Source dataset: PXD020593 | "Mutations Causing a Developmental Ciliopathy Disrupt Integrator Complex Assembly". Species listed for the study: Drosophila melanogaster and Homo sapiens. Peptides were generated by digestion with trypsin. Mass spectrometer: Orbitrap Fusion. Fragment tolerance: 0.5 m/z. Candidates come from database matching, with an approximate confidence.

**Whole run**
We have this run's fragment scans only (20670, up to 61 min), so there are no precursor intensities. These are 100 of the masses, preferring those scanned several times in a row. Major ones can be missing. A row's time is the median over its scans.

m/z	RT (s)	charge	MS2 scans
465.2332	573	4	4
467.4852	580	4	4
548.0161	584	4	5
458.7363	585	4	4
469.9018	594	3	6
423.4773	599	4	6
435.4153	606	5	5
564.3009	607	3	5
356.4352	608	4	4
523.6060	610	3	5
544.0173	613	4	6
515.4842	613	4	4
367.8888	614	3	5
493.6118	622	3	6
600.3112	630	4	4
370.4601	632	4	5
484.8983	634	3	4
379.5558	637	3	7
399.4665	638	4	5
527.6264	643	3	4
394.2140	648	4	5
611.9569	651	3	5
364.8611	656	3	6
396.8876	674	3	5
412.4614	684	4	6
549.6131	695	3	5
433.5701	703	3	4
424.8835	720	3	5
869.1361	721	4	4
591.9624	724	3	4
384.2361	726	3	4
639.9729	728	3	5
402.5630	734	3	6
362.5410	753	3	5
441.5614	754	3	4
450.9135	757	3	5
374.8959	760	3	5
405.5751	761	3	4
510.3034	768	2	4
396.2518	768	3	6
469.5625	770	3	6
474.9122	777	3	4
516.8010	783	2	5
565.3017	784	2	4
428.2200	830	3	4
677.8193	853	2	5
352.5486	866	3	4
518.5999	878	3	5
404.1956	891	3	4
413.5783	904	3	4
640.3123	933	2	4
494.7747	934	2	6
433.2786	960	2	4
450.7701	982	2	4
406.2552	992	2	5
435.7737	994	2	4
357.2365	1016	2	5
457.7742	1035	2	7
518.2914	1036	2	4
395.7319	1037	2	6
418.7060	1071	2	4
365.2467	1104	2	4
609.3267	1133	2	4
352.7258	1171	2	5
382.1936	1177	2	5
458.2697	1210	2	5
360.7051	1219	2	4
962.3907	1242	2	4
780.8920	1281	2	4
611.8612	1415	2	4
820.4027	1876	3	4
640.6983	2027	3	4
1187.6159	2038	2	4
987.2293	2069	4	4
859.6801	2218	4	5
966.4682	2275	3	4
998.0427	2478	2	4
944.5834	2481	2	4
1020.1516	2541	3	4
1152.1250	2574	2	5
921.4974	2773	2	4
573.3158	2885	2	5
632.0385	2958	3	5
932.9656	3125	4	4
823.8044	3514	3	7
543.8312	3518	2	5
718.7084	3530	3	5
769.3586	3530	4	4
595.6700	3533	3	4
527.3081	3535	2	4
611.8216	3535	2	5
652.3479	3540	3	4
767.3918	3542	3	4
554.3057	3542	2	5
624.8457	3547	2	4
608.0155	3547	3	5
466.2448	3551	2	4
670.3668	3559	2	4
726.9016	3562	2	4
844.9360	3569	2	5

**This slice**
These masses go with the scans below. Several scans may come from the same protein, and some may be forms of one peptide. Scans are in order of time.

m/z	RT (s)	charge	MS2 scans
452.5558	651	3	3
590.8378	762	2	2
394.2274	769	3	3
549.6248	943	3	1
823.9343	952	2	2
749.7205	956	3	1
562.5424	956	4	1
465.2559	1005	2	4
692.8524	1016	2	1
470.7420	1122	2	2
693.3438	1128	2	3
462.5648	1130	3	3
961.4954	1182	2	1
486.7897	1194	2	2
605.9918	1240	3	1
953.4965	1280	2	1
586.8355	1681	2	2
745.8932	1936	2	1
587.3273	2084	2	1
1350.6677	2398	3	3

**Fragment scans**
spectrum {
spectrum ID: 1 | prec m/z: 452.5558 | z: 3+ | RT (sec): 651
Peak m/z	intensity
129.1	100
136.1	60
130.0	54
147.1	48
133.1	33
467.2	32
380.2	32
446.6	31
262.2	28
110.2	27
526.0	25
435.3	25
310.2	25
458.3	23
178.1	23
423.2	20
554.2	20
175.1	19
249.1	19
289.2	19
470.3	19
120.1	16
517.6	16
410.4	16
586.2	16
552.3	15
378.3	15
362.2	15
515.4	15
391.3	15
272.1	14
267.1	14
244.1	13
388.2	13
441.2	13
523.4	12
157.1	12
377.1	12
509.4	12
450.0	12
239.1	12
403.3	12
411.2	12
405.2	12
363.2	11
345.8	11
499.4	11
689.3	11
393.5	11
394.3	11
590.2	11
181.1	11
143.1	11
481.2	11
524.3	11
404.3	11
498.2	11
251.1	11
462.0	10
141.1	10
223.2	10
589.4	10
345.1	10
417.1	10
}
Candidate peptides:
  C[+57.0215]QQHIHELYK | firm, 99%
Source protein: Protein asunder (Asun, Q9VEX5)
Peak identities: 147.1 (y1); 310.2 (y2); 423.2 (y3); 552.3 (y4); 689.3 (y5); 345.1 (y5²⁺); 470.3 (y7²⁺); 289.2 (b2); 417.1 (b3); 554.2 (b4); 467.2 (b7²⁺); 129.1 (y1-H2O); 272.1 (b2-NH3); 133.1 (a1); 446.6 (precursor-H2O³⁺); 136.1 (immonium Y)

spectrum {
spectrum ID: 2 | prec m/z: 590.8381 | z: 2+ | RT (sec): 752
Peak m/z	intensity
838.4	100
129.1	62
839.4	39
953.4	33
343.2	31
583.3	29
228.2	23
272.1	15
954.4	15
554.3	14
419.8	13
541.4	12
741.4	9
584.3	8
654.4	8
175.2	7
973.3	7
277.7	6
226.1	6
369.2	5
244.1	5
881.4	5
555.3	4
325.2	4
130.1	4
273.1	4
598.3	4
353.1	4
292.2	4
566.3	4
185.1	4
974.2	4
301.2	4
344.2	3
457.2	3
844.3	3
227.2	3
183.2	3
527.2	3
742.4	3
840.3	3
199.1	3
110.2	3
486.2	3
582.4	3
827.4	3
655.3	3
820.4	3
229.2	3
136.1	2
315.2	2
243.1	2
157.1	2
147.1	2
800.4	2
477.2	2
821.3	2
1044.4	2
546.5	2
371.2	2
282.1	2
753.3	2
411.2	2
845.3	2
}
Candidate peptides:
  VKDPSAPPLTR | firm, 99%
Source protein: Protein asunder (Asun, Q9VEX5)
Peak identities: 175.2 (y1); 486.2 (y4); 583.3 (y5); 654.4 (y6); 741.4 (y7); 838.4 (y8); 419.8 (y8²⁺); 953.4 (y9); 541.4 (y10²⁺); 228.2 (b2); 343.2 (b3); 527.2 (b5); 598.3 (b6); 157.1 (y1-H2O); 566.3 (y5-NH3); 820.4 (y8-H2O); 325.2 (b3-H2O); 315.2 (a3); 584.3 (y5 iso1); 655.3 (y6 iso1); 742.4 (y7 iso1); 839.4 (y8 iso1); 954.4 (y9 iso1)

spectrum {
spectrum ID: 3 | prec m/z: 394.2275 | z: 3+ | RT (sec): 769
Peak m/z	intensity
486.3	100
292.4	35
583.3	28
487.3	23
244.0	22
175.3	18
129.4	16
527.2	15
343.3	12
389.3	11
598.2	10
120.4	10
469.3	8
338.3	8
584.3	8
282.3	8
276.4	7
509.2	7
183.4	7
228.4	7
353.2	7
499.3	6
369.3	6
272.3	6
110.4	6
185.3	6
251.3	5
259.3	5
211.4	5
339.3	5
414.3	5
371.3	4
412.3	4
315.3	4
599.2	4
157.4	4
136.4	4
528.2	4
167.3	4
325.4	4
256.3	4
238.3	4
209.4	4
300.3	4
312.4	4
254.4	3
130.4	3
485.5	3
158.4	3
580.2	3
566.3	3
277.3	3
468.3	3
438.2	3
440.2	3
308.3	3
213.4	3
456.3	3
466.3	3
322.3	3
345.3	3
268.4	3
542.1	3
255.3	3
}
Same neutral mass as scan 2, at another charge and at about the same time. Shared peaks include that scan's b3, b5, b6, y1, y4 and y5.
Candidate peptides:
  VKDPSAPPLTR | firm, 99%
Source protein: Protein asunder (Asun, Q9VEX5)
Peak identities: 175.3 (y1); 389.3 (y3); 486.3 (y4); 244.0 (y4²⁺); 583.3 (y5); 292.4 (y5²⁺); 343.3 (b3); 440.2 (b4); 527.2 (b5); 598.2 (b6); 469.3 (y4-NH3); 487.3 (y4 iso1); 528.2 (b5 iso1); 584.3 (y5 iso1); 599.2 (b6 iso1)

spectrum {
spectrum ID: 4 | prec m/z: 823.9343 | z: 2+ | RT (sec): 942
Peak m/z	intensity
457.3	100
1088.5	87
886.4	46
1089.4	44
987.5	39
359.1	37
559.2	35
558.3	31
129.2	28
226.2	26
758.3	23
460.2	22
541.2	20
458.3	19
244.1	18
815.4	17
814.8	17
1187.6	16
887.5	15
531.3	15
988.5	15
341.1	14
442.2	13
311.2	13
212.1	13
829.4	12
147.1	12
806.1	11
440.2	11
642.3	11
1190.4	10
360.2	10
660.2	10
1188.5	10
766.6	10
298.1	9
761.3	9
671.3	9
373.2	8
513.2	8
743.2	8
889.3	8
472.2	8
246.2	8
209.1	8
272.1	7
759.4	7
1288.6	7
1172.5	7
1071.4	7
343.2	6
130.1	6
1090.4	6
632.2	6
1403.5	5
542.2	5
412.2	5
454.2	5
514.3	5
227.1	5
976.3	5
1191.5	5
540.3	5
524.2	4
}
Candidate peptides:
  DKDTVTTGASITPNVK | firm, 99%
Source protein: Protein asunder (Asun, Q9VEX5)
Peak identities: 147.1 (y1); 246.2 (y2); 360.2 (y3); 457.3 (y4); 558.3 (y5); 671.3 (y6); 758.3 (y7); 829.4 (y8); 886.4 (y9); 987.5 (y10); 1088.5 (y11); 1187.6 (y12); 1288.6 (y13); 1403.5 (y14); 766.6 (y15²⁺); 244.1 (b2); 359.1 (b3); 460.2 (b4); 559.2 (b5); 660.2 (b6); 761.3 (b7); 889.3 (b9); 976.3 (b10); 1190.4 (b12); 343.2 (y3-NH3); 440.2 (y4-NH3); 540.3 (y5-H2O); 226.2 (b2-H2O); 341.1 (b3-H2O); 442.2 (b4-H2O); 642.3 (b6-H2O); 743.2 (b7-H2O); 1172.5 (b12-H2O); 531.3 (a5); 632.2 (a6); 541.2 (b5-H2O or y5-NH3); 814.8 (precursor-H2O²⁺); 458.3 (y4 iso1); 759.4 (y7 iso1); 887.5 (y9 iso1); 988.5 (y10 iso1); 1188.5 (y12 iso1); 1191.5 (b12 iso1)

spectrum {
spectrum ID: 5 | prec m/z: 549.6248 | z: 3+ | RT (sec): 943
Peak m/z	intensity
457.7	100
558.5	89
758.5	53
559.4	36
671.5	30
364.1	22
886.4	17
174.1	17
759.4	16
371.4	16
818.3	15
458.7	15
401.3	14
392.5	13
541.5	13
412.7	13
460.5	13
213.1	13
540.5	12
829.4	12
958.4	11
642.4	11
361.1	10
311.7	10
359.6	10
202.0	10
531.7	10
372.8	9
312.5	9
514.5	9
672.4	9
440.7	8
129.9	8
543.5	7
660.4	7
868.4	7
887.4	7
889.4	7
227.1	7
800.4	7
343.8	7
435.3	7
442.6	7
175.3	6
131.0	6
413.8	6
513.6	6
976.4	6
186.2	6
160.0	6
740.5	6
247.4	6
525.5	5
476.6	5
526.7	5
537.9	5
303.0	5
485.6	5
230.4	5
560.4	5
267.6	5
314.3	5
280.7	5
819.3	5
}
Same neutral mass as scan 4, in a different charge state and at about the same time. Shared peaks include that scan's b6, b9, y4, y5, y6, y7, y8 and y9.
Candidate peptides:
  DKDTVTTGASITPNVK | firm, 99%
Source protein: Protein asunder (Asun, Q9VEX5)
Peak identities: 457.7 (y4); 558.5 (y5); 671.5 (y6); 758.5 (y7); 829.4 (y8); 886.4 (y9); 460.5 (b4); 660.4 (b6); 818.3 (b8); 889.4 (b9); 540.5 (y5-H2O); 740.5 (y7-H2O); 227.1 (b2-NH3); 642.4 (b6-H2O); 541.5 (b5-H2O or y5-NH3); 458.7 (y4 iso1); 672.4 (y6 iso1); 759.4 (y7 iso1); 819.3 (b8 iso1); 887.4 (y9 iso1)

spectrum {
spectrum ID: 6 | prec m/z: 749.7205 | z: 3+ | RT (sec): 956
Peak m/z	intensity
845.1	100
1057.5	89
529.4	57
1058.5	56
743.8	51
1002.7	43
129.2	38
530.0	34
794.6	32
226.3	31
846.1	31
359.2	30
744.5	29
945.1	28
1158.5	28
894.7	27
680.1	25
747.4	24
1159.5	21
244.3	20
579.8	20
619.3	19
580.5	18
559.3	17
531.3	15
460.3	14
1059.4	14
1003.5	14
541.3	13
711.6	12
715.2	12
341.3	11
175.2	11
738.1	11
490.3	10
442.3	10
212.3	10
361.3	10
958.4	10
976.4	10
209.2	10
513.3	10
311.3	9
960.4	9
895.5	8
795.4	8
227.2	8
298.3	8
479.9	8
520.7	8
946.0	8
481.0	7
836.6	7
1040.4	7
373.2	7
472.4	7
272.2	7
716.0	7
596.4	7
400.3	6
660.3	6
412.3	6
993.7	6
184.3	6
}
Compared with scan 4, this peptide measures about 600.29 Da heavier. Recurring here: that scan's b2, b3, b4, b5, b6 and b10. Shifted by that mass: scan 4's y1 to 747.4 (y6 here), y3 to 960.4 (y8 here), y4 to 1057.5 (y9 here), y5 to 1158.5 (y10 here).
Candidate peptides:
  DKDTVTTGASITPNVKEESVR | firm, 99%
Source protein: Protein asunder (Asun, Q9VEX5)
Peak identities: 175.2 (y1); 361.3 (y3); 490.3 (y4); 619.3 (y5); 747.4 (y6); 960.4 (y8); 1057.5 (y9); 529.4 (y9²⁺); 1158.5 (y10); 579.8 (y10²⁺); 680.1 (y12²⁺); 715.2 (y13²⁺); 794.6 (y15²⁺); 530.0 (y15³⁺); 845.1 (y16²⁺); 894.7 (y17²⁺); 945.1 (y18²⁺); 1002.7 (y19²⁺); 711.6 (y20³⁺); 244.3 (b2); 359.2 (b3); 460.3 (b4); 559.3 (b5); 660.3 (b6); 976.4 (b10); 472.4 (y4-H2O); 1040.4 (y9-NH3); 993.7 (y19-H2O²⁺); 341.3 (b3-H2O); 442.3 (b4-H2O); 541.3 (b5-H2O); 958.4 (b10-H2O); 479.9 (b10-H2O²⁺); 531.3 (a5); 1058.5 (y9 iso1); 1159.5 (y10 iso1)

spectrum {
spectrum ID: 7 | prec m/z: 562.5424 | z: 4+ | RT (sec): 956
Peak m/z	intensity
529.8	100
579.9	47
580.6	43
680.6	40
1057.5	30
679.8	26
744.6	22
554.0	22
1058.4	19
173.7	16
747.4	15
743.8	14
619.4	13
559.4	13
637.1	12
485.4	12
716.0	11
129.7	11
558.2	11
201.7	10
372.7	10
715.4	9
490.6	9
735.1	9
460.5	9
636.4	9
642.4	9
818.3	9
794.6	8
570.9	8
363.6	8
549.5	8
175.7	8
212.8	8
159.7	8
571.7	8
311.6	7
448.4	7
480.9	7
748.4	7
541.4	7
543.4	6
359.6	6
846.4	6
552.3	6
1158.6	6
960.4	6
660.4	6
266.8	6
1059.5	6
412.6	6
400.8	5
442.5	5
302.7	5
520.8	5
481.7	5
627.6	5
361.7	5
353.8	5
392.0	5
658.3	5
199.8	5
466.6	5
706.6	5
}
The same neutral mass as scan 6, at another charge and at about the same time. The peaks in common include that scan's y6, y8, y9, y10, y10²⁺, y12²⁺, y13²⁺ and y15²⁺.
Candidate peptides:
  DKDTVTTGASITPNVKEESVR | firm, 99%
Source protein: Protein asunder (Asun, Q9VEX5)
Peak identities: 619.4 (y5); 747.4 (y6); 846.4 (y7); 960.4 (y8); 1057.5 (y9); 1158.6 (y10); 579.9 (y10²⁺); 636.4 (y11²⁺); 679.8 (y12²⁺); 715.4 (y13²⁺); 794.6 (y15²⁺); 460.5 (b4); 559.4 (b5); 660.4 (b6); 818.3 (b8); 570.9 (y10-H2O²⁺); 627.6 (y11-H2O²⁺); 706.6 (y13-H2O²⁺); 735.1 (y14-H2O²⁺); 541.4 (b5-H2O); 642.4 (b6-H2O); 748.4 (y6 iso1); 1058.4 (y9 iso1)

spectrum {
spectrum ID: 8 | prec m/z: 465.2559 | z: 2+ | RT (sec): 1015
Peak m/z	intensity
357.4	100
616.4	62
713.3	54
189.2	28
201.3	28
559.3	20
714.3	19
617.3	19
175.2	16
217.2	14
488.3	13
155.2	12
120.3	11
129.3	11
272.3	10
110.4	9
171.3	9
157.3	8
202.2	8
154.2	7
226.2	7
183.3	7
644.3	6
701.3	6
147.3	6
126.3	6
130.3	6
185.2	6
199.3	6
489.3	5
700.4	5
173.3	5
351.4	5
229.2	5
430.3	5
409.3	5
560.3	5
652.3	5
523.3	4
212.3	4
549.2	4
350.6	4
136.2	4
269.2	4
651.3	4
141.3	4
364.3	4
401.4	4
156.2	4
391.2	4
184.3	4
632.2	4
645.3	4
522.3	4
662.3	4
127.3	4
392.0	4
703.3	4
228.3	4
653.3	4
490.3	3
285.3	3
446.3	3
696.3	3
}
Candidate peptides:
  SEPGASLLR | firm, 99%
Source protein: Protein asunder (Asun, Q9VEX5)
Peak identities: 175.2 (y1); 401.4 (y3); 488.3 (y4); 559.3 (y5); 616.4 (y6); 713.3 (y7); 357.4 (y7²⁺); 217.2 (b2); 189.2 (a2); 489.3 (y4 iso1); 560.3 (y5 iso1); 617.3 (y6 iso1); 714.3 (y7 iso1)

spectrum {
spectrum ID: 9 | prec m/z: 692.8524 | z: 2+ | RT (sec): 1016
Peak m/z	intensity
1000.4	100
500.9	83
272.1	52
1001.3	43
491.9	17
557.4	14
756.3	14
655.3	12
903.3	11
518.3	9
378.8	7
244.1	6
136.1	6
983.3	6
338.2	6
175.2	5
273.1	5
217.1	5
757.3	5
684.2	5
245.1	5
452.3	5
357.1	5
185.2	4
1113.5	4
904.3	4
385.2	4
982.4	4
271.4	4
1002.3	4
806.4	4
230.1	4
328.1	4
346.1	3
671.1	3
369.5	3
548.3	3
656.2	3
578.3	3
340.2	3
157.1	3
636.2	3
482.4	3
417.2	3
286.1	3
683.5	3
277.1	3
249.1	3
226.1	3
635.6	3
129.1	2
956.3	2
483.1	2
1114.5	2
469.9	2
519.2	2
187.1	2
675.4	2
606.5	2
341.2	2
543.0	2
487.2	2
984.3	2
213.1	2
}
Candidate peptides:
  GDVLPFTHTNGAR | firm, 99%
Source protein: Protein asunder (Asun, Q9VEX5)
Peak identities: 175.2 (y1); 417.2 (y4); 518.3 (y5); 655.3 (y6); 328.1 (y6²⁺); 756.3 (y7); 903.3 (y8); 1000.4 (y9); 500.9 (y9²⁺); 1113.5 (y10); 557.4 (y10²⁺); 272.1 (b3); 385.2 (b4); 157.1 (y1-H2O); 286.1 (y3-NH3); 982.4 (y9-H2O); 491.9 (y9-H2O²⁺); 244.1 (a3); 357.1 (a4); 519.2 (y5 iso1); 656.2 (y6 iso1); 757.3 (y7 iso1); 904.3 (y8 iso1); 1001.3 (y9 iso1); 1114.5 (y10 iso1)

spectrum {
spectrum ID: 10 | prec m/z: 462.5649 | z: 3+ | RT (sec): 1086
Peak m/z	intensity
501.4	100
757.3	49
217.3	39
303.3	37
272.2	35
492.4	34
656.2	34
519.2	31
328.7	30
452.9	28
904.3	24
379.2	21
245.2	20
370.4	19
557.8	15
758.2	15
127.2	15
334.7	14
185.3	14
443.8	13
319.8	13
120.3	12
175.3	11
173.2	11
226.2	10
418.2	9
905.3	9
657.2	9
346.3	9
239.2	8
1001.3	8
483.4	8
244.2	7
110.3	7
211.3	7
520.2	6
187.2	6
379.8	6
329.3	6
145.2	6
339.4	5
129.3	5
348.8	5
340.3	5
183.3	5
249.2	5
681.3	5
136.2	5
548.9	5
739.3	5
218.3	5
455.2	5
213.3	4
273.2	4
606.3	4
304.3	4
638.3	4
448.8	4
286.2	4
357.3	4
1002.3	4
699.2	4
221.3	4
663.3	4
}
Relative to scan 9, the neutral mass is about 0.98 Da heavier. Recurring here: scan 9's b3, y1 and y10²⁺.
Candidate peptides:
  GDVLPFTHTN[+0.9840]GAR | firm, 98%
Source protein: Protein asunder (Asun, Q9VEX5)
Peak identities: 175.3 (y1); 303.3 (y3); 418.2 (y4); 519.2 (y5); 656.2 (y6); 328.7 (y6²⁺); 757.3 (y7); 379.2 (y7²⁺); 904.3 (y8); 452.9 (y8²⁺); 1001.3 (y9); 501.4 (y9²⁺); 334.7 (y9³⁺); 557.8 (y10²⁺); 173.2 (b2); 272.2 (b3); 606.3 (b12²⁺); 286.2 (y3-NH3); 319.8 (y6-H2O²⁺); 370.4 (y7-H2O²⁺); 492.4 (y9-H2O²⁺); 145.2 (a2); 244.2 (a3); 443.8 (y12³⁺ or y8-H2O²⁺); 120.3 (immonium F); 520.2 (y5 iso1); 657.2 (y6 iso1); 758.2 (y7 iso1); 905.3 (y8 iso1); 1002.3 (y9 iso1)

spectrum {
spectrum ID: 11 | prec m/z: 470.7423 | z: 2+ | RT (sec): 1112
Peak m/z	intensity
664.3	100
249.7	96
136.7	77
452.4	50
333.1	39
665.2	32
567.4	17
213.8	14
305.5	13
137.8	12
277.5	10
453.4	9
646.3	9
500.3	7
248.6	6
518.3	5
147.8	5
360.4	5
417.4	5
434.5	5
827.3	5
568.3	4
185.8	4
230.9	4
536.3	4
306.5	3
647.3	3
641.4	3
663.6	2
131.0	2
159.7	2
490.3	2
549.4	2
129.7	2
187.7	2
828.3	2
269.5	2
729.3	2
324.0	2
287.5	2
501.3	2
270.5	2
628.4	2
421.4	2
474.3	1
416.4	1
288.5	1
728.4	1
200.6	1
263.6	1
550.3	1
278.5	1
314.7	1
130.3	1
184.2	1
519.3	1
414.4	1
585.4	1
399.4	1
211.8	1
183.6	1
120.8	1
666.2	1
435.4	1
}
Candidate peptides:
  LYPDFGTK | firm, 99%
Source protein: Protein asunder (Asun, Q9VEX5)
Peak identities: 305.5 (y3); 452.4 (y4); 567.4 (y5); 664.3 (y6); 333.1 (y6²⁺); 277.5 (b2); 434.5 (y4-H2O); 549.4 (y5-H2O); 646.3 (y6-H2O); 453.4 (y4 iso1); 568.3 (y5 iso1); 647.3 (y6-H2O iso1); 665.2 (y6 iso1)

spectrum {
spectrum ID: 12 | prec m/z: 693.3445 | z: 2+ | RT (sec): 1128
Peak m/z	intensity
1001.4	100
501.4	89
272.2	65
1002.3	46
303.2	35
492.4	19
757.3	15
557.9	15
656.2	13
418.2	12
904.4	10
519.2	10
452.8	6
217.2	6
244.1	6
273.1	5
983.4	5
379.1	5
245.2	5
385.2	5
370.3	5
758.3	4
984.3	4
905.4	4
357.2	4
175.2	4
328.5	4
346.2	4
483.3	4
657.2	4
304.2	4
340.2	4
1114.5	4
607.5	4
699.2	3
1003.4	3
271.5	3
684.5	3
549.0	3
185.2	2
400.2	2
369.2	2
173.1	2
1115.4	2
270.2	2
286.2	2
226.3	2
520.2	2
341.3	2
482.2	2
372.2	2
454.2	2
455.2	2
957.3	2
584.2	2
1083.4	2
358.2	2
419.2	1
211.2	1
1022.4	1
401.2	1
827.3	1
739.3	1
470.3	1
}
The same neutral mass as scan 10, at another charge. The peaks in common include scan 10's y6, y7, y7²⁺, y8, y8²⁺, y9, y9²⁺ and y10²⁺.
Candidate peptides:
  GDVLPFTHTN[+0.9840]GAR | firm, 99%
Source protein: Protein asunder (Asun, Q9VEX5)
Peak identities: 175.2 (y1); 303.2 (y3); 418.2 (y4); 519.2 (y5); 656.2 (y6); 757.3 (y7); 379.1 (y7²⁺); 904.4 (y8); 452.8 (y8²⁺); 1001.4 (y9); 501.4 (y9²⁺); 1114.5 (y10); 557.9 (y10²⁺); 607.5 (y11²⁺); 173.1 (b2); 272.2 (b3); 385.2 (b4); 482.2 (b5); 286.2 (y3-NH3); 400.2 (y4-H2O); 983.4 (y9-H2O); 492.4 (y9-H2O²⁺); 244.1 (a3); 357.2 (a4); 684.5 (precursor-H2O²⁺); 419.2 (y4 iso1); 520.2 (y5 iso1); 657.2 (y6 iso1); 758.3 (y7 iso1); 905.4 (y8 iso1); 1002.3 (y9 iso1); 1115.4 (y10 iso1)

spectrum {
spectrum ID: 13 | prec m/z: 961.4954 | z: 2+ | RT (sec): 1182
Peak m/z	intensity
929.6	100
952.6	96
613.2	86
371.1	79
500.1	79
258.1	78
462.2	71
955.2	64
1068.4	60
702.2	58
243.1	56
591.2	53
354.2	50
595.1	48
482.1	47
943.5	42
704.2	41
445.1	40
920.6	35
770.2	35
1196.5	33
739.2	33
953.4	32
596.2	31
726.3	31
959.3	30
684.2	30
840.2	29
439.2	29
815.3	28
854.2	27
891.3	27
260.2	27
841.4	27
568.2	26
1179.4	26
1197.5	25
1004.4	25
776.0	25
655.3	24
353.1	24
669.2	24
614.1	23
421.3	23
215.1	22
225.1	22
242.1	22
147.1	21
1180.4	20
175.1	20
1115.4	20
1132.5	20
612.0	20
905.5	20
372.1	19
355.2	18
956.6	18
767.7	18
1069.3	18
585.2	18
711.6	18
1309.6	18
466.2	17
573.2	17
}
Candidate peptides:
  ELEQLIQLNATTM[+15.9949]HHK | firm, 99%
Source protein: Protein asunder (Asun, Q9VEX5)
Peak identities: 147.1 (y1); 568.2 (y4); 669.2 (y5); 770.2 (y6); 955.2 (y8); 1068.4 (y9); 1196.5 (y10); 1309.6 (y11); 655.3 (y11²⁺); 776.0 (y13²⁺); 840.2 (y14²⁺); 243.1 (b2); 372.1 (b3); 500.1 (b4); 613.2 (b5); 726.3 (b6); 854.2 (b7); 1179.4 (y10-NH3); 225.1 (b2-H2O); 482.1 (b4-H2O); 595.1 (b5-H2O); 215.1 (a2); 585.2 (a5); 952.6 (precursor-H2O²⁺); 614.1 (b5 iso1); 1069.3 (y9 iso1); 1180.4 (y10-NH3 iso1); 1197.5 (y10 iso1)

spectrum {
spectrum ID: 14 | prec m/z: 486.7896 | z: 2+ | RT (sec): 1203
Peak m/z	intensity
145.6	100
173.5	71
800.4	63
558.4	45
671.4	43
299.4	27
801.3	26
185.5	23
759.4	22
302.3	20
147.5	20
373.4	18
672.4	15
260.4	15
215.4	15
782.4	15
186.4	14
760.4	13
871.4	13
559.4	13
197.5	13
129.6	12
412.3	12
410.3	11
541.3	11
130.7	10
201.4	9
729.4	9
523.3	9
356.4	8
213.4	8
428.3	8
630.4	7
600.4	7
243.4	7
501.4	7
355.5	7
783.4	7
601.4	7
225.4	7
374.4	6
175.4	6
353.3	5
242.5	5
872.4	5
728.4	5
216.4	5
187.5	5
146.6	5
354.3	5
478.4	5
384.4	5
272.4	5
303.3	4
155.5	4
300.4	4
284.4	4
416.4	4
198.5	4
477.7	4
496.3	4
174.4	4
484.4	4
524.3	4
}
Candidate peptides:
  TAELGQLIK | firm, 99%
Source protein: Protein asunder (Asun, Q9VEX5)
Peak identities: 260.4 (y2); 373.4 (y3); 501.4 (y4); 558.4 (y5); 671.4 (y6); 800.4 (y7); 173.5 (b2); 302.3 (b3); 600.4 (b6); 356.4 (y3-NH3); 484.4 (y4-NH3); 284.4 (b3-H2O); 374.4 (y3 iso1); 559.4 (y5 iso1); 672.4 (y6 iso1); 801.3 (y7 iso1)

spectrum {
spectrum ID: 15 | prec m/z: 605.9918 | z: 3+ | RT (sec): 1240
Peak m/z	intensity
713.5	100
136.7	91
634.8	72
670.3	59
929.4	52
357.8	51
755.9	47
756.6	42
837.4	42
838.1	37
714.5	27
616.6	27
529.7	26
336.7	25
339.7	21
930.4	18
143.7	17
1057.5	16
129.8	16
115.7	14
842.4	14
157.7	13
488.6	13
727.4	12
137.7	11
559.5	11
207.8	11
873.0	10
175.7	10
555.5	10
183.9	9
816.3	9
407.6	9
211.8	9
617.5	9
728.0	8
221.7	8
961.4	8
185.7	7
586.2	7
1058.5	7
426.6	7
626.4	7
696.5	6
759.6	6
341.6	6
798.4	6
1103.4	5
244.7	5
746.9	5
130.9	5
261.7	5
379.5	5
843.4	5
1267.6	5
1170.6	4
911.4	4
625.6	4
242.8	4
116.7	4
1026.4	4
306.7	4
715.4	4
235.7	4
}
Compared with scan 8, this peptide measures about 886.46 Da heavier. The peaks in common include that scan's y5, y6 and y7. Moved by the same mass: scan 8's b2 to 1103.4 (b11 here).
Candidate peptides:
  AAYGDAPLKSEPGASLLR | firm, 99%
Source protein: Protein asunder (Asun, Q9VEX5)
Peak identities: 244.7 (y4²⁺); 559.5 (y5); 616.6 (y6); 713.5 (y7); 842.4 (y8); 929.4 (y9); 1057.5 (y10); 529.7 (y10²⁺); 1170.6 (y11); 586.2 (y11²⁺); 1267.6 (y12); 634.8 (y12²⁺); 670.3 (y13²⁺); 727.4 (y14²⁺); 755.9 (y15²⁺); 837.4 (y16²⁺); 873.0 (y17²⁺); 759.6 (b8); 1103.4 (b11); 696.5 (y7-NH3); 911.4 (y9-H2O); 625.6 (y12-H2O²⁺); 746.9 (y15-H2O²⁺); 617.5 (y6 iso1); 714.5 (y7 iso1); 843.4 (y8 iso1); 930.4 (y9 iso1); 1058.5 (y10 iso1)

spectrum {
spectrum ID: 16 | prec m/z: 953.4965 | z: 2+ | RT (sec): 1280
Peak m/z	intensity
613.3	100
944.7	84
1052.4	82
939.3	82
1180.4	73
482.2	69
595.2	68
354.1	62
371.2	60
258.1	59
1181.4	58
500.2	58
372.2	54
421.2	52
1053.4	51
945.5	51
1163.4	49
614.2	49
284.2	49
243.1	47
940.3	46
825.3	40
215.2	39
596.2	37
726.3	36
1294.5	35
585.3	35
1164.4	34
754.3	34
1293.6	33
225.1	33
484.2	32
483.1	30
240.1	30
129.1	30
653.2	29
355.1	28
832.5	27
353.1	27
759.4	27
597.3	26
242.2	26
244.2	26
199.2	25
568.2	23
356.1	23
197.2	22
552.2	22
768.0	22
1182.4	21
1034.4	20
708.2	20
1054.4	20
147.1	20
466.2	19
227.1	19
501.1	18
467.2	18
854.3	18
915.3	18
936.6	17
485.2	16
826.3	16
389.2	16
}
Compared with scan 13, this peptide measures about 16.00 Da lighter. Shared peaks include that scan's b2, b4, b5, b6, b7 and y1. Moved by the same mass: that scan's y4 to 552.2, y5 to 653.2, y6 to 754.3, y8 to 939.3, y9 to 1052.4.
Candidate peptides:
  ELEQLIQLNATTMHHK | firm, 99%
Source protein: Protein asunder (Asun, Q9VEX5)
Peak identities: 147.1 (y1); 284.2 (y2); 421.2 (y3); 552.2 (y4); 653.2 (y5); 754.3 (y6); 825.3 (y7); 939.3 (y8); 1052.4 (y9); 1180.4 (y10); 1293.6 (y11); 768.0 (y13²⁺); 832.5 (y14²⁺); 243.1 (b2); 500.2 (b4); 613.3 (b5); 726.3 (b6); 854.3 (b7); 129.1 (y1-H2O); 225.1 (b2-H2O); 354.1 (b3-H2O); 482.2 (b4-H2O); 595.2 (b5-H2O); 708.2 (b6-H2O); 215.2 (a2); 944.7 (precursor-H2O²⁺); 483.1 (b4-H2O iso1); 501.1 (b4 iso1); 614.2 (b5 iso1); 940.3 (y8 iso1); 1053.4 (y9 iso1); 1181.4 (y10 iso1)

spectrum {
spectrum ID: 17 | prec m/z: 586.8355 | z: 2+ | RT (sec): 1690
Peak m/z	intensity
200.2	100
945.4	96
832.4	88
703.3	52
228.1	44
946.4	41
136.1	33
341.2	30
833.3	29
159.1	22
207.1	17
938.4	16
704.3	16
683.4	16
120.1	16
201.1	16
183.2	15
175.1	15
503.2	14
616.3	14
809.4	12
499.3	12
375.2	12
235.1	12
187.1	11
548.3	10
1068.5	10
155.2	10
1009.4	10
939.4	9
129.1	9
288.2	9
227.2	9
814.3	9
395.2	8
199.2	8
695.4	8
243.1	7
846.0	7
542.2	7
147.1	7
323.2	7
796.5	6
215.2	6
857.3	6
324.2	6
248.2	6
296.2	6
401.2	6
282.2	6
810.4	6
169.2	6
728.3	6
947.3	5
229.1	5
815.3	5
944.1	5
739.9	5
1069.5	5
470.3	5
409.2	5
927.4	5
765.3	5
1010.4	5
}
Candidate peptides:
  NLLESLQSLR | firm, 99%
Source protein: Protein asunder (Asun, Q9VEX5)
Peak identities: 175.1 (y1); 288.2 (y2); 375.2 (y3); 503.2 (y4); 616.3 (y5); 703.3 (y6); 832.4 (y7); 945.4 (y8); 228.1 (b2); 341.2 (b3); 470.3 (b4); 814.3 (y7-H2O); 927.4 (y8-H2O); 323.2 (b3-H2O); 200.2 (a2); 704.3 (y6 iso1); 833.3 (y7 iso1); 946.4 (y8 iso1)

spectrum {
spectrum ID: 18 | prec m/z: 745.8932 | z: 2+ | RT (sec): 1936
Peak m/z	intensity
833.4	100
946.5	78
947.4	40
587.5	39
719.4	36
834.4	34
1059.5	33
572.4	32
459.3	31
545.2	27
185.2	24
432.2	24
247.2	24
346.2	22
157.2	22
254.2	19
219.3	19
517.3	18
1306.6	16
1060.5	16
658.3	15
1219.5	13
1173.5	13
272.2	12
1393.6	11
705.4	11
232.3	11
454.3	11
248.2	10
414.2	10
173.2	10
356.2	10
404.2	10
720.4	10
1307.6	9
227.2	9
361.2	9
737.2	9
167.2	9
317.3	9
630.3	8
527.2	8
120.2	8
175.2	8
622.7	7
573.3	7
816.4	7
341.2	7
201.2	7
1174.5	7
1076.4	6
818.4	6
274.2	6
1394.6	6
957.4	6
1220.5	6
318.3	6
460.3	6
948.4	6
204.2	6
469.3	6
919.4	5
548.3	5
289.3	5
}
Candidate peptides:
  PSSC[+57.0215]LINFLLNGR | firm, 99%
Source protein: Protein asunder (Asun, Q9VEX5)
Peak identities: 175.2 (y1); 232.3 (y2); 346.2 (y3); 459.3 (y4); 572.4 (y5); 719.4 (y6); 833.4 (y7); 946.5 (y8); 1059.5 (y9); 1219.5 (y10); 1306.6 (y11); 1393.6 (y12); 185.2 (b2); 272.2 (b3); 432.2 (b4); 545.2 (b5); 658.3 (b6); 919.4 (b8); 816.4 (y7-NH3); 167.2 (b2-H2O); 254.2 (b3-H2O); 414.2 (b4-H2O); 527.2 (b5-H2O); 404.2 (a4); 517.3 (a5); 630.3 (a6); 157.2 (a2 or y1-H2O); 737.2 (precursor-H2O²⁺); 120.2 (immonium F); 460.3 (y4 iso1); 573.3 (y5 iso1); 720.4 (y6 iso1); 834.4 (y7 iso1); 947.4 (y8 iso1); 1060.5 (y9 iso1); 1220.5 (y10 iso1); 1307.6 (y11 iso1); 1394.6 (y12 iso1)

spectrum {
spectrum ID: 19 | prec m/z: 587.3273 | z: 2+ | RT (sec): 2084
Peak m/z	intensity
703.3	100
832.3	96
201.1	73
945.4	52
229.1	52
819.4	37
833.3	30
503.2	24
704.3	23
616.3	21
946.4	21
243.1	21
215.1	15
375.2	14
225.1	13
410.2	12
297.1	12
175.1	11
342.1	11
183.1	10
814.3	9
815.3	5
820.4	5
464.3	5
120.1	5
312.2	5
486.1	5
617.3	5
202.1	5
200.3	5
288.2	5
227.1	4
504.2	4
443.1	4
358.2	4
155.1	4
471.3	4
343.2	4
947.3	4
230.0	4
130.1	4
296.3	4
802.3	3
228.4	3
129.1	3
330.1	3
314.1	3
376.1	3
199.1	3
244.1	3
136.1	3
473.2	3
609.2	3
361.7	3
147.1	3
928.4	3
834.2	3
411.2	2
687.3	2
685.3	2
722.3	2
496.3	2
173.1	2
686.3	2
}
Compared with scan 17, the neutral mass is about 0.98 Da heavier. The peaks in common include scan 17's y1, y2, y3, y4, y5, y6, y7 and y8.
Candidate peptides:
  N[+0.9840]LLESLQSLR | firm, 98%
Source protein: Protein asunder (Asun, Q9VEX5)
Peak identities: 175.1 (y1); 288.2 (y2); 375.2 (y3); 503.2 (y4); 616.3 (y5); 703.3 (y6); 832.3 (y7); 945.4 (y8); 473.2 (y8²⁺); 229.1 (b2); 342.1 (b3); 471.3 (b4); 358.2 (y3-NH3); 486.1 (y4-NH3); 685.3 (y6-H2O); 814.3 (y7-H2O); 928.4 (y8-NH3); 201.1 (a2); 314.1 (a3); 443.1 (a4); 376.1 (y3 iso1); 504.2 (y4 iso1); 617.3 (y5 iso1); 704.3 (y6 iso1); 833.3 (y7 iso1); 946.4 (y8 iso1)

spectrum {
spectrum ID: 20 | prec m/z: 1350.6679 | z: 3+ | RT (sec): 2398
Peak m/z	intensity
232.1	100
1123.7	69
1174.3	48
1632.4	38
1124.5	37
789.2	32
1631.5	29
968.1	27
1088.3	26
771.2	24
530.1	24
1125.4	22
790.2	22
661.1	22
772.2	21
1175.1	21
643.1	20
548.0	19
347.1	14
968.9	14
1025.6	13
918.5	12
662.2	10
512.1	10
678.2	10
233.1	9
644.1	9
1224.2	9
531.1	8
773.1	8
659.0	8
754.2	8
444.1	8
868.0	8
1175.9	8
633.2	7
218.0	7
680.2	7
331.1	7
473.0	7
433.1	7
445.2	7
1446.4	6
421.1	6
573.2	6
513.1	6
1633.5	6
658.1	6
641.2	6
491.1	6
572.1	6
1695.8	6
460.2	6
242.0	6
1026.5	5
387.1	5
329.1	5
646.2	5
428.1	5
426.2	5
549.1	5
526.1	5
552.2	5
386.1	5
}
Candidate peptides:
  GC[+57.0215]GSADLQPC[+57.0215]LGQFLVTPVDVTSRPSSC[+57.0215]LINFLLN[+0.9840]GR | good, 90%
Source protein: Protein asunder (Asun, Q9VEX5)
Peak identities: 232.1 (y2); 347.1 (y3); 460.2 (y4); 573.2 (y5); 918.5 (y16²⁺); 968.1 (y17²⁺); 1025.6 (y18²⁺); 1123.7 (y20²⁺); 1174.3 (y21²⁺); 1446.4 (y26²⁺); 1631.5 (y29²⁺); 218.0 (b2); 433.1 (b5); 548.0 (b6); 661.1 (b7); 789.2 (b8); 329.1 (y3-H2O); 530.1 (b6-H2O); 643.1 (b7-H2O); 771.2 (b8-H2O); 633.2 (a7); 531.1 (b6-H2O iso1); 549.1 (b6 iso1); 644.1 (b7-H2O iso1); 662.2 (b7 iso1)

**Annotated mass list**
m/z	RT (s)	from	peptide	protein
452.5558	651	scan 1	C[+57.0215]QQHIHELYK	Asun
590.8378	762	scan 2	VKDPSAPPLTR	Asun
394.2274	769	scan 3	VKDPSAPPLTR	Asun
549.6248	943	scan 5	DKDTVTTGASITPNVK	Asun
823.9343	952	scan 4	DKDTVTTGASITPNVK	Asun
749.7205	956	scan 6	DKDTVTTGASITPNVKEESVR	Asun
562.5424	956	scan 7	DKDTVTTGASITPNVKEESVR	Asun
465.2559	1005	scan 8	SEPGASLLR	Asun
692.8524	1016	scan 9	GDVLPFTHTNGAR	Asun
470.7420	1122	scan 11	LYPDFGTK	Asun
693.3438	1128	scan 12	GDVLPFTHTN[+0.9840]GAR	Asun
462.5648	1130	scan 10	GDVLPFTHTN[+0.9840]GAR	Asun
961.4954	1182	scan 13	ELEQLIQLNATTM[+15.9949]HHK	Asun
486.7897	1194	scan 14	TAELGQLIK	Asun
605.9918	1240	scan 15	AAYGDAPLKSEPGASLLR	Asun
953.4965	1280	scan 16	ELEQLIQLNATTMHHK	Asun
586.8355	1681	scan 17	NLLESLQSLR	Asun
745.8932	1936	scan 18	PSSC[+57.0215]LINFLLNGR	Asun
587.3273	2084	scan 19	N[+0.9840]LLESLQSLR	Asun
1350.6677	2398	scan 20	GC[+57.0215]GSADLQPC[+57.0215]LGQFLVTPVDVTSRPSSC[+57.0215]LINFLLN[+0.9840]GR	Asun

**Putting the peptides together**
- Scans 1, 2, 3, 4, 5, 6, 7, 8, 9, 10, 11, 12, 13, 14, 15, 16, 17, 18, 19 and 20: 13 peptides of Protein asunder (Asun, Q9VEX5). These scans cover residues 333-369, 426-434, 443-453, 498-507, 512-524, 540-583 and 660-688 of its 689 residues.